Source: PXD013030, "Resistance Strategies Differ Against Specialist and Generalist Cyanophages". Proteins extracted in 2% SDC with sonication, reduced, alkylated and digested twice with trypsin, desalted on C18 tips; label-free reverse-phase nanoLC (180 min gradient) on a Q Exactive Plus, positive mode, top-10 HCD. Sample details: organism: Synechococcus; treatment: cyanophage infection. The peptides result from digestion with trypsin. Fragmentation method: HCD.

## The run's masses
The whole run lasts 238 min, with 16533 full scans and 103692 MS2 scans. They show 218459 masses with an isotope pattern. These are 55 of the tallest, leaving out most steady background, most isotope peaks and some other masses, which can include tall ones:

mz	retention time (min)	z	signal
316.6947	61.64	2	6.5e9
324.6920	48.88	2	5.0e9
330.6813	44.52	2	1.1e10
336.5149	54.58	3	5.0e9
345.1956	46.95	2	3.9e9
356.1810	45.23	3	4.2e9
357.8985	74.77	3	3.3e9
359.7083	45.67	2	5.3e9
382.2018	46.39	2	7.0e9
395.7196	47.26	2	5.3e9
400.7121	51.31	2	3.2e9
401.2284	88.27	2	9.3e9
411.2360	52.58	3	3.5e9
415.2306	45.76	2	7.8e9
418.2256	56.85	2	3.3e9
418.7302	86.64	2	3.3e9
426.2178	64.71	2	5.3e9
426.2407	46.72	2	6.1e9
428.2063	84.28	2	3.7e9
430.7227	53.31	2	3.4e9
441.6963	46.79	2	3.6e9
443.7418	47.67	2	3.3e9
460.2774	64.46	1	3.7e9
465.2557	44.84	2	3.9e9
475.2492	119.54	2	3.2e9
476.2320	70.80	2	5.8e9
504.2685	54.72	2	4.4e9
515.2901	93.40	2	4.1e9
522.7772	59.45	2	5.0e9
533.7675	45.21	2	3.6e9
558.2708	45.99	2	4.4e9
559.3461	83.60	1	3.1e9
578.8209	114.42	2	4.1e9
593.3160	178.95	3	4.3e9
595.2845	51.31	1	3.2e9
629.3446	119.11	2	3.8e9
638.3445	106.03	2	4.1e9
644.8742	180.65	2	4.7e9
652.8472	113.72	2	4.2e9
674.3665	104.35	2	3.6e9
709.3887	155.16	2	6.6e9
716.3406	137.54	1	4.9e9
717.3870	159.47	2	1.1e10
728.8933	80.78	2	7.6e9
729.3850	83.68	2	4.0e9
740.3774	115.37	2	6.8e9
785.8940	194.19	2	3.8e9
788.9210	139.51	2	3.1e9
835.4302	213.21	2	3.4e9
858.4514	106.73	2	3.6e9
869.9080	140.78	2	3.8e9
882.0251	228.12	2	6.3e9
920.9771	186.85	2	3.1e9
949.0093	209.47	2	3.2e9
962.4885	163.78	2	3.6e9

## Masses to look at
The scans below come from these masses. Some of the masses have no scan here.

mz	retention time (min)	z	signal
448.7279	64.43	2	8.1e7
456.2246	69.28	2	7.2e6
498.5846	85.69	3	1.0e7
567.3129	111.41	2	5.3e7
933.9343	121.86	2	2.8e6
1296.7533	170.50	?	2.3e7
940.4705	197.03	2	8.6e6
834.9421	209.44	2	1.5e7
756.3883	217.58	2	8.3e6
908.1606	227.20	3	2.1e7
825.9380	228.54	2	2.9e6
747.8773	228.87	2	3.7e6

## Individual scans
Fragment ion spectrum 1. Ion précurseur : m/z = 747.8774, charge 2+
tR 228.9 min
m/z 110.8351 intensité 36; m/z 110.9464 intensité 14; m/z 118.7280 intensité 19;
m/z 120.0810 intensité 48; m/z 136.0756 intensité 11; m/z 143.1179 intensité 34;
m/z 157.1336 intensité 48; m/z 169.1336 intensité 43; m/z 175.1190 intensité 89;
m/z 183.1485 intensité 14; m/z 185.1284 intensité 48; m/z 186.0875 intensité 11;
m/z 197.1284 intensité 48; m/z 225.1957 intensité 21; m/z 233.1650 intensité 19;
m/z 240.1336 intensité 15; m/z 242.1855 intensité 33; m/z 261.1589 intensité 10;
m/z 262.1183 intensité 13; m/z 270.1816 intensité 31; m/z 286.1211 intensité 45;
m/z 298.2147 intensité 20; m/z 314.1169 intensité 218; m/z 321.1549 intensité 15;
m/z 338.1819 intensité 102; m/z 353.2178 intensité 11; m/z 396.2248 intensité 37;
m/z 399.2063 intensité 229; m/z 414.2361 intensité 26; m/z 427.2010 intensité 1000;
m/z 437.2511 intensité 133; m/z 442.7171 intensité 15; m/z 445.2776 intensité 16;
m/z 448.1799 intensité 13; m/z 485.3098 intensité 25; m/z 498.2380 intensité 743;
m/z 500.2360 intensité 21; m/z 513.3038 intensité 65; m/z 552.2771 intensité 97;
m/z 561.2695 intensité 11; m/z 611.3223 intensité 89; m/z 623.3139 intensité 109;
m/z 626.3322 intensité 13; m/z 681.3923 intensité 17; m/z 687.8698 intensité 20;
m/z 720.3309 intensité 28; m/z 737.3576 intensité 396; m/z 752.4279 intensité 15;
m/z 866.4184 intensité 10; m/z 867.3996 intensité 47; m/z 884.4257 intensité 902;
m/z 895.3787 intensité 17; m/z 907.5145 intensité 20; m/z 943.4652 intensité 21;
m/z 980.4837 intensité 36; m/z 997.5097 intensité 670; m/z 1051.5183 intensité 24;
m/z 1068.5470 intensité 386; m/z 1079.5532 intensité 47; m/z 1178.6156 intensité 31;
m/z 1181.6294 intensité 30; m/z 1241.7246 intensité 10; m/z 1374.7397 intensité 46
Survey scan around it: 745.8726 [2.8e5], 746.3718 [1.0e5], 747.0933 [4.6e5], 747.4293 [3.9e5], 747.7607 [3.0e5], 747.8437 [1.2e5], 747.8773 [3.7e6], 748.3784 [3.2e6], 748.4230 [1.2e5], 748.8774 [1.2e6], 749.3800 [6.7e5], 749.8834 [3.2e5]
What each peak is: 175.1190 (y1 +R) | 338.1819 (y2 +Y) | 437.2511 (y3 +V) | 552.2771 (y4 +D) | 623.3139 (y5 +A) | 737.3576 (y6 +N) | 884.4257 (y7 +F) | 442.7171 (y7^2+) | 997.5097 (y8 +L) | 1068.5470 (y9 +A) | 1181.6294 (y10 +L) | 314.1169 (b3 +C[+39.9949]GL) | 427.2010 (b4 +L) | 498.2380 (b5 +A) | 611.3223 (b6 +L) | 943.4652 (b9 +FNA) | 321.1549 (y2-17) | 720.3309 (y6-17) | 866.4184 (y7-18) | 867.3996 (y7-17) | 980.4837 (y8-17) | 1051.5183 (y9-17) | 286.1211 (a3) | 399.2063 (a4) | 157.1336 (internal LA-28) | 185.1284 (internal LA) | 186.0875 (internal NA) | 233.1650 (internal LF-28) | 261.1589 (internal LF) | 262.1183 (internal FN) | 298.2147 (internal LLA) | 445.2776 (internal LALF) | 448.1799 (internal FNAD) | 120.0810 (imm(F)) | 136.0756 (imm(Y))
ID: C[+39.9949]GLLALFNADVYR
How sure: leaning, 70%

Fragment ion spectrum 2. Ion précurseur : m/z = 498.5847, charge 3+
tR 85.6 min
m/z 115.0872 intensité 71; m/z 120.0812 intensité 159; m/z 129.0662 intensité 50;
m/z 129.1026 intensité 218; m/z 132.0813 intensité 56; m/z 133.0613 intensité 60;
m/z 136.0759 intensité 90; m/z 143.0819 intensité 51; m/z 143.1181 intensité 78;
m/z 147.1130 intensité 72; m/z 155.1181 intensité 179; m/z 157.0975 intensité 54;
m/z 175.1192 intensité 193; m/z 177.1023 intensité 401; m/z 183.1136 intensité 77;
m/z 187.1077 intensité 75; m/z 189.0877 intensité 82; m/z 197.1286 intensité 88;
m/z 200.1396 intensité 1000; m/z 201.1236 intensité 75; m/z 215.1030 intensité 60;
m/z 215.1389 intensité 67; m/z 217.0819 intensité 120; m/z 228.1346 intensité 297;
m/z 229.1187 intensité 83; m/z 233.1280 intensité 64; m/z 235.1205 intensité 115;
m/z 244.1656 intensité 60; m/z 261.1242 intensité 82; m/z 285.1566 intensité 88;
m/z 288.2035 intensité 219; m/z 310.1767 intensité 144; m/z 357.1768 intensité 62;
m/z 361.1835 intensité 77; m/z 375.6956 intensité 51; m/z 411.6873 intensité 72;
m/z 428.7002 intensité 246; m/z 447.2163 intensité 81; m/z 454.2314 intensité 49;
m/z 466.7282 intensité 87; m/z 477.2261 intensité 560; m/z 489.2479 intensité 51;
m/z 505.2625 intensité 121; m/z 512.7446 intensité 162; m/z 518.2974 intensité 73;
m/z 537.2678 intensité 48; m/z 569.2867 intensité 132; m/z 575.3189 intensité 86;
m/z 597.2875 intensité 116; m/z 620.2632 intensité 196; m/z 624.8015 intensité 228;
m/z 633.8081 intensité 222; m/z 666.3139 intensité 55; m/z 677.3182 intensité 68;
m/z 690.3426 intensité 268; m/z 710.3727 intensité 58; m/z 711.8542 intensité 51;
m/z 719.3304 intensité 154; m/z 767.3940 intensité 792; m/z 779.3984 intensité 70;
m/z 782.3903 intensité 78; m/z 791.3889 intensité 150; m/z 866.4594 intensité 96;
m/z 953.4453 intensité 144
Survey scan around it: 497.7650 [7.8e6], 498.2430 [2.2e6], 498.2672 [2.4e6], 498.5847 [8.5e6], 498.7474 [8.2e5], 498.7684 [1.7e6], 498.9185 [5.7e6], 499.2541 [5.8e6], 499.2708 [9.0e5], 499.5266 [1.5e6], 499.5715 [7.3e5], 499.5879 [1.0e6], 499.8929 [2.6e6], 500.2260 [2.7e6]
What each peak is: 175.1192 (y1 +R) | 361.1835 (y3 +GE) | 620.2632 (y6 +GSD) | 719.3304 (y7 +V) | 428.7002 (y8^2+ +H) | 953.4453 (y9 +P) | 477.2261 (y9^2+) | 512.7446 (y10^2+ +A) | 569.2867 (y11^2+ +I) | 633.8081 (y12^2+ +E) | 711.8542 (y14^2+ +GV) | 129.0662 (b2 +AG) | 228.1346 (b3 +V) | 357.1768 (b4 +E) | 624.8015 (y12-18^2+) | 200.1396 (a3) | 129.1026 (internal GV-28) | 157.0975 (internal GV) | 201.1236 (internal VE-28) | 229.1187 (internal VE) | 235.1205 (internal PH)
ID: AGVEIAPHVGSDGER
How sure: confident, 99%

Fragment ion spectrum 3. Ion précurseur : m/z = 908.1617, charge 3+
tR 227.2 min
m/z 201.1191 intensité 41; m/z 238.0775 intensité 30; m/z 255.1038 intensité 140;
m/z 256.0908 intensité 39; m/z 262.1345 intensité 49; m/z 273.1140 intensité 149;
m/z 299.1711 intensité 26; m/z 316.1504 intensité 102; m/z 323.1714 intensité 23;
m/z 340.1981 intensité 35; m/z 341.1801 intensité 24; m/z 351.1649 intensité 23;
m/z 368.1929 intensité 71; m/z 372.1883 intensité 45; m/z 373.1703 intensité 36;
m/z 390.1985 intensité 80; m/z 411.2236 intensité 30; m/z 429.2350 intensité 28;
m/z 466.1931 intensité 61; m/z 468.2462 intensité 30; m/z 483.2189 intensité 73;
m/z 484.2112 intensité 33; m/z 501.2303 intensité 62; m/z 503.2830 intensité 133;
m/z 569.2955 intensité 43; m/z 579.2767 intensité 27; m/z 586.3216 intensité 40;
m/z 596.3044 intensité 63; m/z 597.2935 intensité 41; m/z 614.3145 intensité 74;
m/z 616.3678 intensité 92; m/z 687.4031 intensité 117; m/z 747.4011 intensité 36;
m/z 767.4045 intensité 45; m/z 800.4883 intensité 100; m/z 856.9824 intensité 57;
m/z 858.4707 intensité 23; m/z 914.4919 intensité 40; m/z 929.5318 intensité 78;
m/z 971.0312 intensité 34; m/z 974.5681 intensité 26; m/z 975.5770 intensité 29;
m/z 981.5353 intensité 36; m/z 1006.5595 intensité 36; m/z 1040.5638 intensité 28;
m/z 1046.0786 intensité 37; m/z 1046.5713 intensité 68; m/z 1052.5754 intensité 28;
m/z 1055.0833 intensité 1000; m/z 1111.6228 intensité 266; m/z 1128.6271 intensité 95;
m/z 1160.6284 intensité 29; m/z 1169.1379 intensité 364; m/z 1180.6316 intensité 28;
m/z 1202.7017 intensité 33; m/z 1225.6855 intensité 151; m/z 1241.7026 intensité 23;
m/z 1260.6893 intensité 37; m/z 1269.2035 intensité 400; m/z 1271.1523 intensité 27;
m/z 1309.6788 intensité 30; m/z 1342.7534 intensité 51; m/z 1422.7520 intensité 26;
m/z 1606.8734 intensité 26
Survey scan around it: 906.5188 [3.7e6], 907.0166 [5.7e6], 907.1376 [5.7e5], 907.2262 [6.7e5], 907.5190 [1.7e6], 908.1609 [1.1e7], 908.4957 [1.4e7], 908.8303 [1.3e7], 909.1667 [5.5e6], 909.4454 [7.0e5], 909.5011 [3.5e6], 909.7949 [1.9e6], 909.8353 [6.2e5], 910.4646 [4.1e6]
What each peak is: 390.1985 (y3 +QDK) | 503.2830 (y4 +L) | 616.3678 (y5 +L) | 687.4031 (y6 +A) | 800.4883 (y7 +L) | 929.5318 (y8 +E) | 1128.6271 (y10 +AQ) | 1241.7026 (y11 +L) | 1342.7534 (y12 +T) | 856.9824 (y15^2+ +RVD) | 914.4919 (y16^2+ +D) | 971.0312 (y17^2+ +L) | 1006.5595 (y18^2+ +A) | 1055.0833 (y19^2+ +P) | 1111.6228 (y20^2+ +L) | 1169.1379 (y21^2+ +D) | 1225.6855 (y22^2+ +L) | 1269.2035 (y23^2+ +S) | 501.2303 (b5) | 614.3145 (b6 +L) | 372.1883 (y3-18) | 373.1703 (y3-17) | 1040.5638 (y9-17) | 1046.0786 (y19-18^2+) | 1046.5713 (y19-17^2+) | 1160.6284 (y21-17^2+) | 1260.6893 (y23-17^2+) | 256.0908 (b3-17) | 368.1929 (b4-18) | 483.2189 (b5-18) | 596.3044 (b6-18) | 597.2935 (b6-17) | 586.3216 (a6) | 316.1504 (internal SLD) | 429.2350 (internal SLDL)
ID: GQSLDLPALDRVDTLAQELALLQDK
How sure: confident, 99%

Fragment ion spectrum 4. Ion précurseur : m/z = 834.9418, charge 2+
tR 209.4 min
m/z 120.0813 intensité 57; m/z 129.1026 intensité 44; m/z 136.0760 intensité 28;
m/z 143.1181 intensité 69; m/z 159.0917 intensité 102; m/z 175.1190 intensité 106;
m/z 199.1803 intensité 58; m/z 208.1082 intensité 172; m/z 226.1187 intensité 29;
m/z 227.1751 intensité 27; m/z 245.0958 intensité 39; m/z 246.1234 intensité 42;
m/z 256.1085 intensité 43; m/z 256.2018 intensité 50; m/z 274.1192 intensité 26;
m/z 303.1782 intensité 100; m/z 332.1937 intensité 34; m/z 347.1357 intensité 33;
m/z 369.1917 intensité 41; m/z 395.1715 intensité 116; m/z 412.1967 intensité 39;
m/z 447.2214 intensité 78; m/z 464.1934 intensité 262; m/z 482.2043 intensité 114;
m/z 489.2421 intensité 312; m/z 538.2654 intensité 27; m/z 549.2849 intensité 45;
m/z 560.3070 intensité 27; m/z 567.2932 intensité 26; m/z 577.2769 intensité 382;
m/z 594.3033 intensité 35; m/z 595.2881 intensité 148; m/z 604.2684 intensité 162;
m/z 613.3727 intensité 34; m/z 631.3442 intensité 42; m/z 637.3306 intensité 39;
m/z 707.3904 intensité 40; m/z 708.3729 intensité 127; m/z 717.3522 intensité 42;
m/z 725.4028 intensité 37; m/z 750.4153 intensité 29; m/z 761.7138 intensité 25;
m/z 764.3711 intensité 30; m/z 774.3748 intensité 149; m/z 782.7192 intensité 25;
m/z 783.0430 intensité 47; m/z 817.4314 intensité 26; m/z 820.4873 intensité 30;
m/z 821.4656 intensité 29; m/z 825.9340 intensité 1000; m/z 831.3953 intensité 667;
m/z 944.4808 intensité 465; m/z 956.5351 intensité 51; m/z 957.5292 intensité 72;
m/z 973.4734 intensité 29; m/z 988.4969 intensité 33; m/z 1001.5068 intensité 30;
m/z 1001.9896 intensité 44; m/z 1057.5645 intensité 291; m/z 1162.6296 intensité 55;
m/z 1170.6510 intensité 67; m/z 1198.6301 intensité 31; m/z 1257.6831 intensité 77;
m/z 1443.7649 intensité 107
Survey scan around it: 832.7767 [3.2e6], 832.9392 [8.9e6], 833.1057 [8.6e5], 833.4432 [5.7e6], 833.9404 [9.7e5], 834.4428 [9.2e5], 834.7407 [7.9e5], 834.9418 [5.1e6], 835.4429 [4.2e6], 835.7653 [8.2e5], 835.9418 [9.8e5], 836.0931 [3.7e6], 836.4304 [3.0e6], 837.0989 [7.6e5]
What each peak is: 175.1190 (y1 +R) | 303.1782 (y2 +Q) | 489.2421 (y4 +GE) | 604.2684 (y5 +N[+0.9840]) | 717.3522 (y6 +L) | 774.3748 (y7 +G) | 831.3953 (y8 +G) | 944.4808 (y9 +L) | 1057.5645 (y10 +L) | 1170.6510 (y11 +L) | 1257.6831 (y12 +S) | 1443.7649 (y13 +W) | 226.1187 (b2 +QP) | 412.1967 (b3 +W) | 725.4028 (b6 +SLL) | 208.1082 (b2-18) | 395.1715 (b3-17) | 482.2043 (b4-17) | 594.3033 (b5-18) | 595.2881 (b5-17) | 707.3904 (b6-18) | 708.3729 (b6-17) | 1162.6296 (b11-18) | 825.9340 (precursor-18^2+) | 199.1803 (internal LL-28) | 227.1751 (internal LL) | 246.1234 (internal WS-28) | 256.1085 (internal WS-18) | 274.1192 (internal WS) | 159.0917 (imm(W))
ID: QPWSLLLGGLN[+0.9840]GEQR
How sure: confident, 99%

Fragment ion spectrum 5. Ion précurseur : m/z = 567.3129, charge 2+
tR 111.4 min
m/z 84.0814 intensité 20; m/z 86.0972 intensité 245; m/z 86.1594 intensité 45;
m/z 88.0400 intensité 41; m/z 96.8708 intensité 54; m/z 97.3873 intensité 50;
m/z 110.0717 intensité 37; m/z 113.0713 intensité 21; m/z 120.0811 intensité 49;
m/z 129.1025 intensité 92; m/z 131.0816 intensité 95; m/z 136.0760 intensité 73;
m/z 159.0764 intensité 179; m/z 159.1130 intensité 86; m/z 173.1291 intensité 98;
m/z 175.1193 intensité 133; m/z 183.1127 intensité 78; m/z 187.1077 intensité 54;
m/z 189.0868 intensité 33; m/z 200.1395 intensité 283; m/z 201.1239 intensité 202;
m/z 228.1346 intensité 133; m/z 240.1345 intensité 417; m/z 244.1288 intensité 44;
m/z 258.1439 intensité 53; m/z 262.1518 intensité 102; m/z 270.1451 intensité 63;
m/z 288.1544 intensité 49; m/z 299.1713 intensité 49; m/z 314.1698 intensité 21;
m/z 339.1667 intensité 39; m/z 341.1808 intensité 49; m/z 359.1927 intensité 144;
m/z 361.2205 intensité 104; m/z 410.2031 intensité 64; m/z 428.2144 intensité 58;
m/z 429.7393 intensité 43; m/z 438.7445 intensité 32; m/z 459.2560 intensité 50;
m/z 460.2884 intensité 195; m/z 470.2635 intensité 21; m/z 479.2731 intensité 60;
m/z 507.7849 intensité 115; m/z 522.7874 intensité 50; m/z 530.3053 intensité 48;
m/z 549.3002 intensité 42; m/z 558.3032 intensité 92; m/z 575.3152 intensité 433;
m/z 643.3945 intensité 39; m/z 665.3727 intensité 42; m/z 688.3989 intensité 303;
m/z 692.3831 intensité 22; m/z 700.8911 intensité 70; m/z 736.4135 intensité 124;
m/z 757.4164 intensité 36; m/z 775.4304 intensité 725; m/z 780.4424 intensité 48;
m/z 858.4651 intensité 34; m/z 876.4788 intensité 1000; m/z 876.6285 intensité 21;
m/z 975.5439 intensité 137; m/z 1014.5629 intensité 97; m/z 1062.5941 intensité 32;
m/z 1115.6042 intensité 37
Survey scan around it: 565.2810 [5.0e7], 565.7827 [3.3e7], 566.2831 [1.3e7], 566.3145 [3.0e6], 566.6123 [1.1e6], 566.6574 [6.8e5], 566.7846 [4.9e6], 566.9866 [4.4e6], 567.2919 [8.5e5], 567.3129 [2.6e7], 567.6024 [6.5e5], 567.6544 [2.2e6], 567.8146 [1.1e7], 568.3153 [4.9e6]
What each peak is: 175.1193 (y1 +R) | 262.1518 (y2 +S) | 361.2205 (y3 +V) | 460.2884 (y4 +V) | 575.3152 (y5 +D) | 688.3989 (y6 +L) | 775.4304 (y7 +S) | 876.4788 (y8 +T) | 438.7445 (y8^2+) | 975.5439 (y9 +V) | 159.0764 (b2 +AS) | 258.1439 (b3 +V) | 359.1927 (b4 +T) | 757.4164 (y7-18) | 858.4651 (y8-18) | 429.7393 (y8-18^2+) | 479.2731 (y9-18^2+) | 522.7874 (y10-18^2+) | 240.1345 (b3-18) | 341.1808 (b4-18) | 428.2144 (b5-18) | 131.0816 (a2) | 558.3032 (precursor-18^2+) | 159.1130 (internal SV-28) | 173.1291 (internal VT-28) | 183.1127 (internal VT-18) | 187.1077 (internal SV) | 189.0868 (internal TS) | 201.1239 (internal VT) | 270.1451 (internal SVT-18) | 288.1544 (internal SVT) | 314.1698 (internal DVV) | 86.0972 (imm(L/I)) | 88.0400 (imm(D))
ID: ASVTSLDVVSR
How sure: confident, 99%

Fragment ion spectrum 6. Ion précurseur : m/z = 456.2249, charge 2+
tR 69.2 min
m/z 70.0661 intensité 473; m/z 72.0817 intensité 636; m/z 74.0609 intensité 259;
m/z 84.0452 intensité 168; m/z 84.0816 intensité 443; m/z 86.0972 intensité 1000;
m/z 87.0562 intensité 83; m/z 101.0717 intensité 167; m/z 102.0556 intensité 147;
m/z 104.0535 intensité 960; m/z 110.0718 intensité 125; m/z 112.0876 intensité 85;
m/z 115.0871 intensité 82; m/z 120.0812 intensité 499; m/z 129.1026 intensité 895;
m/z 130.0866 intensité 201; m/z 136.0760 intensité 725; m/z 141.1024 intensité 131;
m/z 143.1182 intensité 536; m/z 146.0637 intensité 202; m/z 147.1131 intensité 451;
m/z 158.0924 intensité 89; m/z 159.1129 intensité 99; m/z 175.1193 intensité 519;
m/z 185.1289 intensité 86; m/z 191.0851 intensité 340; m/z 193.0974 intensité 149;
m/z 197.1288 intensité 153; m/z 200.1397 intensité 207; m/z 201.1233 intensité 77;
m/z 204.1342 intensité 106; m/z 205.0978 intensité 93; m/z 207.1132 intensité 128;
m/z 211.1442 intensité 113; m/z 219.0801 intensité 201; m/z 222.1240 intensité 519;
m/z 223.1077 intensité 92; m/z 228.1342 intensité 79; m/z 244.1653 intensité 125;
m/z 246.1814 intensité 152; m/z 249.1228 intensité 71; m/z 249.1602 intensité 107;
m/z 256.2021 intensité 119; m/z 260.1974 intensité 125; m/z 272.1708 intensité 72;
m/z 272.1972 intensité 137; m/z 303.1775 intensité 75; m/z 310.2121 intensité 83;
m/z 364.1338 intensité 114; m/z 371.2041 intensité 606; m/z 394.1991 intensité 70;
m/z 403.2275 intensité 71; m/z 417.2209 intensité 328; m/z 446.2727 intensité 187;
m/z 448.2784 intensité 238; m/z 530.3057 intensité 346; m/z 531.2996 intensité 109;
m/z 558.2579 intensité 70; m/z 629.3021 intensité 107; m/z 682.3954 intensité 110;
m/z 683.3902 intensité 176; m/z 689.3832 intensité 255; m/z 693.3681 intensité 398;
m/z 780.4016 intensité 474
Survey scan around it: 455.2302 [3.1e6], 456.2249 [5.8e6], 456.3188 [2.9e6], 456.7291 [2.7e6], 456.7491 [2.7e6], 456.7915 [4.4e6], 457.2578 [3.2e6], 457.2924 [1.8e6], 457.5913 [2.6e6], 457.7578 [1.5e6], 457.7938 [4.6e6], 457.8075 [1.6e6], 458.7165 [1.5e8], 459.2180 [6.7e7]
What each peak is: 175.1193 (y1 +R) | 303.1775 (y2 +Q) | 417.2209 (y3 +N) | 530.3057 (y4 +I) | 693.3681 (y5 +Y) | 780.4016 (y6 +S) | 219.0801 (b2 +MS) | 158.0924 (y1-17) | 364.1338 (b3-18) | 191.0851 (a2) | 84.0452 (imm(Q-17)) | 86.0972 (imm(L/I)) | 87.0562 (imm(N)) | 101.0717 (imm(Q)) | 104.0535 (imm(M)) | 112.0876 (imm(R-17)) | 136.0760 (imm(Y))
ID: MSYINQR
How sure: confident, 99%

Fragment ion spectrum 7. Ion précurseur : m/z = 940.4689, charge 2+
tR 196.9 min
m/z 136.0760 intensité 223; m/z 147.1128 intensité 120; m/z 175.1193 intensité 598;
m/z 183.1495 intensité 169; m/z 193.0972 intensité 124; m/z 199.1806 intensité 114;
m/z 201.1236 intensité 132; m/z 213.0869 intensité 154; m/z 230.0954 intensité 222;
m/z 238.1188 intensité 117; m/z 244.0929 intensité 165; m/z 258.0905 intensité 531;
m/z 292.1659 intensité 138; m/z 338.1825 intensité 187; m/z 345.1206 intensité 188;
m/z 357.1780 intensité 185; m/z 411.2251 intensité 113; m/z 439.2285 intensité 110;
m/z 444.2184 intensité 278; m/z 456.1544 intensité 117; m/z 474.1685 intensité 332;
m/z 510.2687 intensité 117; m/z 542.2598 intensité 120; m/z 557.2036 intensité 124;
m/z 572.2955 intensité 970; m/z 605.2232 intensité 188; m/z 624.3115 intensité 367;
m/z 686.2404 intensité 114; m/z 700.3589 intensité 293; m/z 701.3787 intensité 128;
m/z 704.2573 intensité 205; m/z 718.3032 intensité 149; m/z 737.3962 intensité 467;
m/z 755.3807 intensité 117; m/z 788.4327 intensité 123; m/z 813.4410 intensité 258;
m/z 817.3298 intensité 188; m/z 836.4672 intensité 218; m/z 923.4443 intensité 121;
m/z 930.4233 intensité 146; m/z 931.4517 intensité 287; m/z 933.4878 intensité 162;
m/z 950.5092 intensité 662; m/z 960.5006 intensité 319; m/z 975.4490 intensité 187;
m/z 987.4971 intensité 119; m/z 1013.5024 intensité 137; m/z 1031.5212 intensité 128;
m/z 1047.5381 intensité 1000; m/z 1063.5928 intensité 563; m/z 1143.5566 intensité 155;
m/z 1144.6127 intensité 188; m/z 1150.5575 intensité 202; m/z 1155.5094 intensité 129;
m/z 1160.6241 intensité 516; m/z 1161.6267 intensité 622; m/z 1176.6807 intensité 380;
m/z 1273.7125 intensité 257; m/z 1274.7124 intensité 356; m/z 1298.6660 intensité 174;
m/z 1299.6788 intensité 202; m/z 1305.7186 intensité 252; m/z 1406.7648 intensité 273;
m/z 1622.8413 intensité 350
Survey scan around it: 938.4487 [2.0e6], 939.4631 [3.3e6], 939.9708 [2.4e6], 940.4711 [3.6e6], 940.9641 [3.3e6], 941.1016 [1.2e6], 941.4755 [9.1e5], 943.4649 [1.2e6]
What each peak is: 175.1193 (y1 +R) | 338.1825 (y2 +Y) | 439.2285 (y3 +T) | 510.2687 (y4 +A) | 624.3115 (y5 +N) | 737.3962 (y6 +I) | 836.4672 (y7 +V) | 950.5092 (y8 +N) | 1063.5928 (y9 +L) | 1176.6807 (y10 +L) | 1305.7186 (y11 +E) | 1406.7648 (y12 +T) | 1622.8413 (y14 +SE) | 258.0905 (b2 +PC[+57.0215]) | 345.1206 (b3 +S) | 474.1685 (b4 +E) | 704.2573 (b6 +TE) | 930.4233 (b8 +LL) | 933.4878 (y8-17) | 456.1544 (b4-18) | 557.2036 (b5-18) | 686.2404 (b6-18) | 230.0954 (a2) | 931.4517 (precursor-18^2+) | 136.0760 (imm(Y))
ID: PC[+57.0215]SETELLNVINATYR
How sure: confident, 99%

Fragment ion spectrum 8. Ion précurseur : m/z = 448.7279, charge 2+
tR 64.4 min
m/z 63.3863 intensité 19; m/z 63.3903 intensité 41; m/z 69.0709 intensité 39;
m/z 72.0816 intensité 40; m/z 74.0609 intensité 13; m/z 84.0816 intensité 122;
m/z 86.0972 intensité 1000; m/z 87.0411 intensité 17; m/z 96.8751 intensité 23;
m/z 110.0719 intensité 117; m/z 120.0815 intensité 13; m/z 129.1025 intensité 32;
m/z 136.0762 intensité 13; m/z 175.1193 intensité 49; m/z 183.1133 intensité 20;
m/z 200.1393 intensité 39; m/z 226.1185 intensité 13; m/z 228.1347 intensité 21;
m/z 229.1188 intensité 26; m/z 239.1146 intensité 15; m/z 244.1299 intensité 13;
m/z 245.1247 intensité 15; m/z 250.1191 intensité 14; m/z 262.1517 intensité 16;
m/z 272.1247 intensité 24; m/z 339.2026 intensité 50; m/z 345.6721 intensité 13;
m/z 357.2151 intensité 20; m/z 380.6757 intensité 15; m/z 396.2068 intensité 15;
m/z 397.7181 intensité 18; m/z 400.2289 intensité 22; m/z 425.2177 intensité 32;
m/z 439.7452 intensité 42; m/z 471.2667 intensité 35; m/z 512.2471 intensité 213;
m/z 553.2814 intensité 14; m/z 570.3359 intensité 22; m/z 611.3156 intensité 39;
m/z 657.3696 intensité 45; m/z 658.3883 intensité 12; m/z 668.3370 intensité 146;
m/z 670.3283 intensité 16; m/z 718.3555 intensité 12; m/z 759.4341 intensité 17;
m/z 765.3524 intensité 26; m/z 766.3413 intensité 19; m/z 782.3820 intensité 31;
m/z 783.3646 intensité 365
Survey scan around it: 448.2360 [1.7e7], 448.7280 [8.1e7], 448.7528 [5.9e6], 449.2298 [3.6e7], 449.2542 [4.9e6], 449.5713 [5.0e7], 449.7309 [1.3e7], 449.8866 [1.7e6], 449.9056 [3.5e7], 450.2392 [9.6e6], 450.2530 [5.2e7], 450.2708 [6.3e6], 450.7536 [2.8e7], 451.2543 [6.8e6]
What each peak is: 175.1193 (y1 +R) | 262.1517 (y2 +S) | 425.2177 (y3 +Y) | 512.2471 (y4 +S) | 611.3156 (y5 +V) | 668.3370 (y6 +G) | 783.3646 (y7 +N[+0.9840]) | 229.1188 (b2 +IN[+0.9840]) | 245.1247 (y2-17) | 765.3524 (y7-18) | 766.3413 (y7-17) | 226.1185 (internal GVS-18) | 244.1299 (internal GVS) | 272.1247 (internal N[+0.9840]GV) | 72.0816 (imm(V)) | 86.0972 (imm(L/I)) | 136.0762 (imm(Y))
ID: IN[+0.9840]GVSYSR
How sure: confident, 99%

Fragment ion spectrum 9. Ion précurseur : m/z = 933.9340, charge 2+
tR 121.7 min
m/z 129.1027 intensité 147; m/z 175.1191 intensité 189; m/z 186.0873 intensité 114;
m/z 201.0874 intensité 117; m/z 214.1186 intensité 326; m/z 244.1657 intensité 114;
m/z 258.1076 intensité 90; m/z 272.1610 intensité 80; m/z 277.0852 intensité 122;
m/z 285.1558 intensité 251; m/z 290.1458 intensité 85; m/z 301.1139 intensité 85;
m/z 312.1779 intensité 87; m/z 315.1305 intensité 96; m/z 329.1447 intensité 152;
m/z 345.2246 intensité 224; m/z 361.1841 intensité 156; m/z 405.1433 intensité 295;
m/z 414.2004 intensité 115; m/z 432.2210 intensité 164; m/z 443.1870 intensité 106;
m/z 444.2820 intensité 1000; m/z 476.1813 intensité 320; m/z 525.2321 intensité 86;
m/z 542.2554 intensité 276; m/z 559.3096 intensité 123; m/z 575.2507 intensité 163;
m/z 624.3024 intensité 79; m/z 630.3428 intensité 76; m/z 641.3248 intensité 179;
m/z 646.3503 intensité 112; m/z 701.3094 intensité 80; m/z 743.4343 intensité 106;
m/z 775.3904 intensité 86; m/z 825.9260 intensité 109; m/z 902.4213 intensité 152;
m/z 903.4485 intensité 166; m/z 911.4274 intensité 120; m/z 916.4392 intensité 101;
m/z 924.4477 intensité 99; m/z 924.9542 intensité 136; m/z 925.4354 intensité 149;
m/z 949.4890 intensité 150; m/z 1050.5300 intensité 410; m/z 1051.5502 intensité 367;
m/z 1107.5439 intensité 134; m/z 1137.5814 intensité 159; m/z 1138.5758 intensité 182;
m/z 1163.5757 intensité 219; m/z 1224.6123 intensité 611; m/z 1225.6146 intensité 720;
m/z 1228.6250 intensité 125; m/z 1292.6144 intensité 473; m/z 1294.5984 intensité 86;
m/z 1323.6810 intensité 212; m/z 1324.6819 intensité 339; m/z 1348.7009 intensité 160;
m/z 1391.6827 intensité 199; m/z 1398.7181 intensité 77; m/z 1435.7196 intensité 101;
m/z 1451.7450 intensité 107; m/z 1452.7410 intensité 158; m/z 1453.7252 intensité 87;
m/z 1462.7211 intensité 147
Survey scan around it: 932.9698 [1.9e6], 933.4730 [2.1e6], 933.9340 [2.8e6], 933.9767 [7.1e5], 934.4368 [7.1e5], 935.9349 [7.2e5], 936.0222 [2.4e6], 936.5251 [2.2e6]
What each peak is: 175.1191 (y1 +R) | 290.1458 (y2 +D) | 361.1841 (y3 +A) | 432.2210 (y4 +A) | 646.3503 (y6 +TL) | 775.3904 (y7 +E) | 903.4485 (y8 +Q) | 1163.5757 (y10 +LM[+15.9949]) | 1292.6144 (y11 +E) | 1391.6827 (y12 +V) | 1462.7211 (y13 +A) | 277.0852 (b2 +M[+15.9949]E) | 405.1433 (b3 +Q) | 476.1813 (b4 +A) | 575.2507 (b5 +V) | 1228.6250 (y11-64) | 1398.7181 (y13-64) | 258.1076 (internal AAD) | 329.1447 (internal EQA)
ID: M[+15.9949]EQAVELM[+15.9949]QETLAADR
How sure: confident, 99%

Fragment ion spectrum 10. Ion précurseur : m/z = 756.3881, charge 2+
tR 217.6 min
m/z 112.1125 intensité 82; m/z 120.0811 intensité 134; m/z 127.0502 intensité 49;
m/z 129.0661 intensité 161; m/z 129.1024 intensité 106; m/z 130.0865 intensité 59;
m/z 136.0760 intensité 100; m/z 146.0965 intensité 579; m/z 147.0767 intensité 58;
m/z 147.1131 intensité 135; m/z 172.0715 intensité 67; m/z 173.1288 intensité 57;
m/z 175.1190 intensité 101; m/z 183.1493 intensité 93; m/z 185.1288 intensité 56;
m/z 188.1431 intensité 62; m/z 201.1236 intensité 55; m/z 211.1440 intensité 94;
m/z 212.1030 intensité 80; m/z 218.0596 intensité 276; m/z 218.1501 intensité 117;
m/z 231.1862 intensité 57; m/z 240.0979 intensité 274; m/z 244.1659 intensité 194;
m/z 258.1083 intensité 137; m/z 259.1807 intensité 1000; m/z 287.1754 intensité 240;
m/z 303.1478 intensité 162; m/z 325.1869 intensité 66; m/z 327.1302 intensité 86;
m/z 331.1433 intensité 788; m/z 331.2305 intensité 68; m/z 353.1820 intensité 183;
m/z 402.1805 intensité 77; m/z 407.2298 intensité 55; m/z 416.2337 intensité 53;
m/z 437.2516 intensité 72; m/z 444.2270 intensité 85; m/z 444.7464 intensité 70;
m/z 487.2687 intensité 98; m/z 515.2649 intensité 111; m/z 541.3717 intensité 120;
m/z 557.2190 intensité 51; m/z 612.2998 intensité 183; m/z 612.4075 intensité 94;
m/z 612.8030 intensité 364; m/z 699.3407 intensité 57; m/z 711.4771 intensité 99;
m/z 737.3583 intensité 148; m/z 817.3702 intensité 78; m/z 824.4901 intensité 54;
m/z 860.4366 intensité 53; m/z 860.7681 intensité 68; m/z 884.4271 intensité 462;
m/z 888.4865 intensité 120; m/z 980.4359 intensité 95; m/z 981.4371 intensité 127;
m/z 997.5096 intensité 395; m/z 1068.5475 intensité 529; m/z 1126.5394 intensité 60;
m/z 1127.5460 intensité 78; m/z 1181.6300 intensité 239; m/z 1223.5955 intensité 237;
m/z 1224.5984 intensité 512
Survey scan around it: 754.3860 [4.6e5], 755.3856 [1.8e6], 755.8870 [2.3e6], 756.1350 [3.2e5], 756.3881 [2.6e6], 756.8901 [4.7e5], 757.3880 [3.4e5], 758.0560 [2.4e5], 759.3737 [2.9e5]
What each peak is: 175.1190 (y1 +R) | 437.2516 (y3 +VY) | 737.3583 (y6 +NAD) | 884.4271 (y7 +F) | 997.5096 (y8 +L) | 1068.5475 (y9 +A) | 1181.6300 (y10 +L) | 218.0596 (b2 +C[+57.0215]G) | 331.1433 (b3 +L) | 444.2270 (b4 +L) | 515.2649 (b5 +A) | 303.1478 (a3) | 416.2337 (a4) | 487.2687 (a5) | 120.0811 (imm(F)) | 136.0760 (imm(Y))
ID: C[+57.0215]GLLALFNADVYR
How sure: confident, 99%

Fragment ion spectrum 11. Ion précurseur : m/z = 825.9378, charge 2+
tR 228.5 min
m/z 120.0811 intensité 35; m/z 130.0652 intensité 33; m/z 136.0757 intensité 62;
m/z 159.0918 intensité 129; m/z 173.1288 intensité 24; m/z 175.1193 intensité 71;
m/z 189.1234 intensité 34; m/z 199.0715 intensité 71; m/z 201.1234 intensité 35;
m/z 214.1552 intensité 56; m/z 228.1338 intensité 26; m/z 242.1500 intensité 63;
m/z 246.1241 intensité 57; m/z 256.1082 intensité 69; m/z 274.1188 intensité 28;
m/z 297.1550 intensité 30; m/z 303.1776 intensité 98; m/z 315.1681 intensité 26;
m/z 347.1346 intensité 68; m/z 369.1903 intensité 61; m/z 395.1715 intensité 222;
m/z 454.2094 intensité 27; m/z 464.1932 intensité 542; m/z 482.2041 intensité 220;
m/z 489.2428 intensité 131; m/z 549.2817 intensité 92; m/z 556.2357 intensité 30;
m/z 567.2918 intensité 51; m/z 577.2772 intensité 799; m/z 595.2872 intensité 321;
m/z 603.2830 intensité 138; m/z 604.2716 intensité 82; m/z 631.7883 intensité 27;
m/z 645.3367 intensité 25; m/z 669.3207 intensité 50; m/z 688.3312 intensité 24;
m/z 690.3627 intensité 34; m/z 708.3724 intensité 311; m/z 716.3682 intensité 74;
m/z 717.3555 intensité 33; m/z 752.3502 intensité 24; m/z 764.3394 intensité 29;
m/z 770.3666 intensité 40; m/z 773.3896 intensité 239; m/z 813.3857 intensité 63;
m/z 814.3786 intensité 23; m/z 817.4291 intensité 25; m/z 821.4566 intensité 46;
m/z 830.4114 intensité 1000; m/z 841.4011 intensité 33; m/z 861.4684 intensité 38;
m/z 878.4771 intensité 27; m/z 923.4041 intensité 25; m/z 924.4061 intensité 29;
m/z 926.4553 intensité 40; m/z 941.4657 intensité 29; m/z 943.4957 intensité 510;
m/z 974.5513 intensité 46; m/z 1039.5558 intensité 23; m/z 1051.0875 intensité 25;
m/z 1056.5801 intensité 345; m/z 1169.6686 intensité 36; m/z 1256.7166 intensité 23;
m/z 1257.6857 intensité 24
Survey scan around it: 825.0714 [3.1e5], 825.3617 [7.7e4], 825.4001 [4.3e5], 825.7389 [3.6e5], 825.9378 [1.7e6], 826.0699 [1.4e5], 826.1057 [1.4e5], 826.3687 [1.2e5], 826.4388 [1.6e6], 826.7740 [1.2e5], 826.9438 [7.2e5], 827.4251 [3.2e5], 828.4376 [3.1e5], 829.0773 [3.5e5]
Against scan 4, the neutral mass is about 18.01 Da lighter. Shared peaks include that scan's y1, y2 and y4.
What each peak is: 175.1193 (y1 +R) | 303.1776 (y2 +Q) | 489.2428 (y4 +GE) | 603.2830 (y5 +N) | 716.3682 (y6 +L) | 773.3896 (y7 +G) | 830.4114 (y8 +G) | 943.4957 (y9 +L) | 1056.5801 (y10 +L) | 1169.6686 (y11 +L) | 395.1715 (b3 +[-17.0265]-QPW) | 482.2041 (b4 +S) | 595.2872 (b5 +L) | 708.3724 (b6 +L) | 821.4566 (b7 +L) | 878.4771 (b8 +G) | 813.3857 (y8-17) | 1039.5558 (y10-17) | 464.1932 (b4-18) | 577.2772 (b5-18) | 690.3627 (b6-18) | 454.2094 (a4) | 567.2918 (a5) | 173.1288 (internal SL-28) | 201.1234 (internal SL) | 228.1338 (internal LN) | 246.1241 (internal WS-28) | 256.1082 (internal WS-18) | 274.1188 (internal WS) | 159.0918 (imm(W))
ID: [-17.0265]-QPWSLLLGGLNGEQR
How sure: confident, 99%

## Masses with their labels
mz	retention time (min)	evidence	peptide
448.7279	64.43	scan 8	IN[+0.9840]GVSYSR
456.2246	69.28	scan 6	MSYINQR
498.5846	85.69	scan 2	AGVEIAPHVGSDGER
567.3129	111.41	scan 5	ASVTSLDVVSR
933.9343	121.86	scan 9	M[+15.9949]EQAVELM[+15.9949]QETLAADR
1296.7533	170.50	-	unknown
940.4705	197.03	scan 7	PC[+57.0215]SETELLNVINATYR
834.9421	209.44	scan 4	QPWSLLLGGLN[+0.9840]GEQR
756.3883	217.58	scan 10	C[+57.0215]GLLALFNADVYR
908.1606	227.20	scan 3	GQSLDLPALDRVDTLAQELALLQDK
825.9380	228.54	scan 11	[-17.0265]-QPWSLLLGGLNGEQR
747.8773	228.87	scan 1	C[+39.9949]GLLALFNADVYR (uncertain)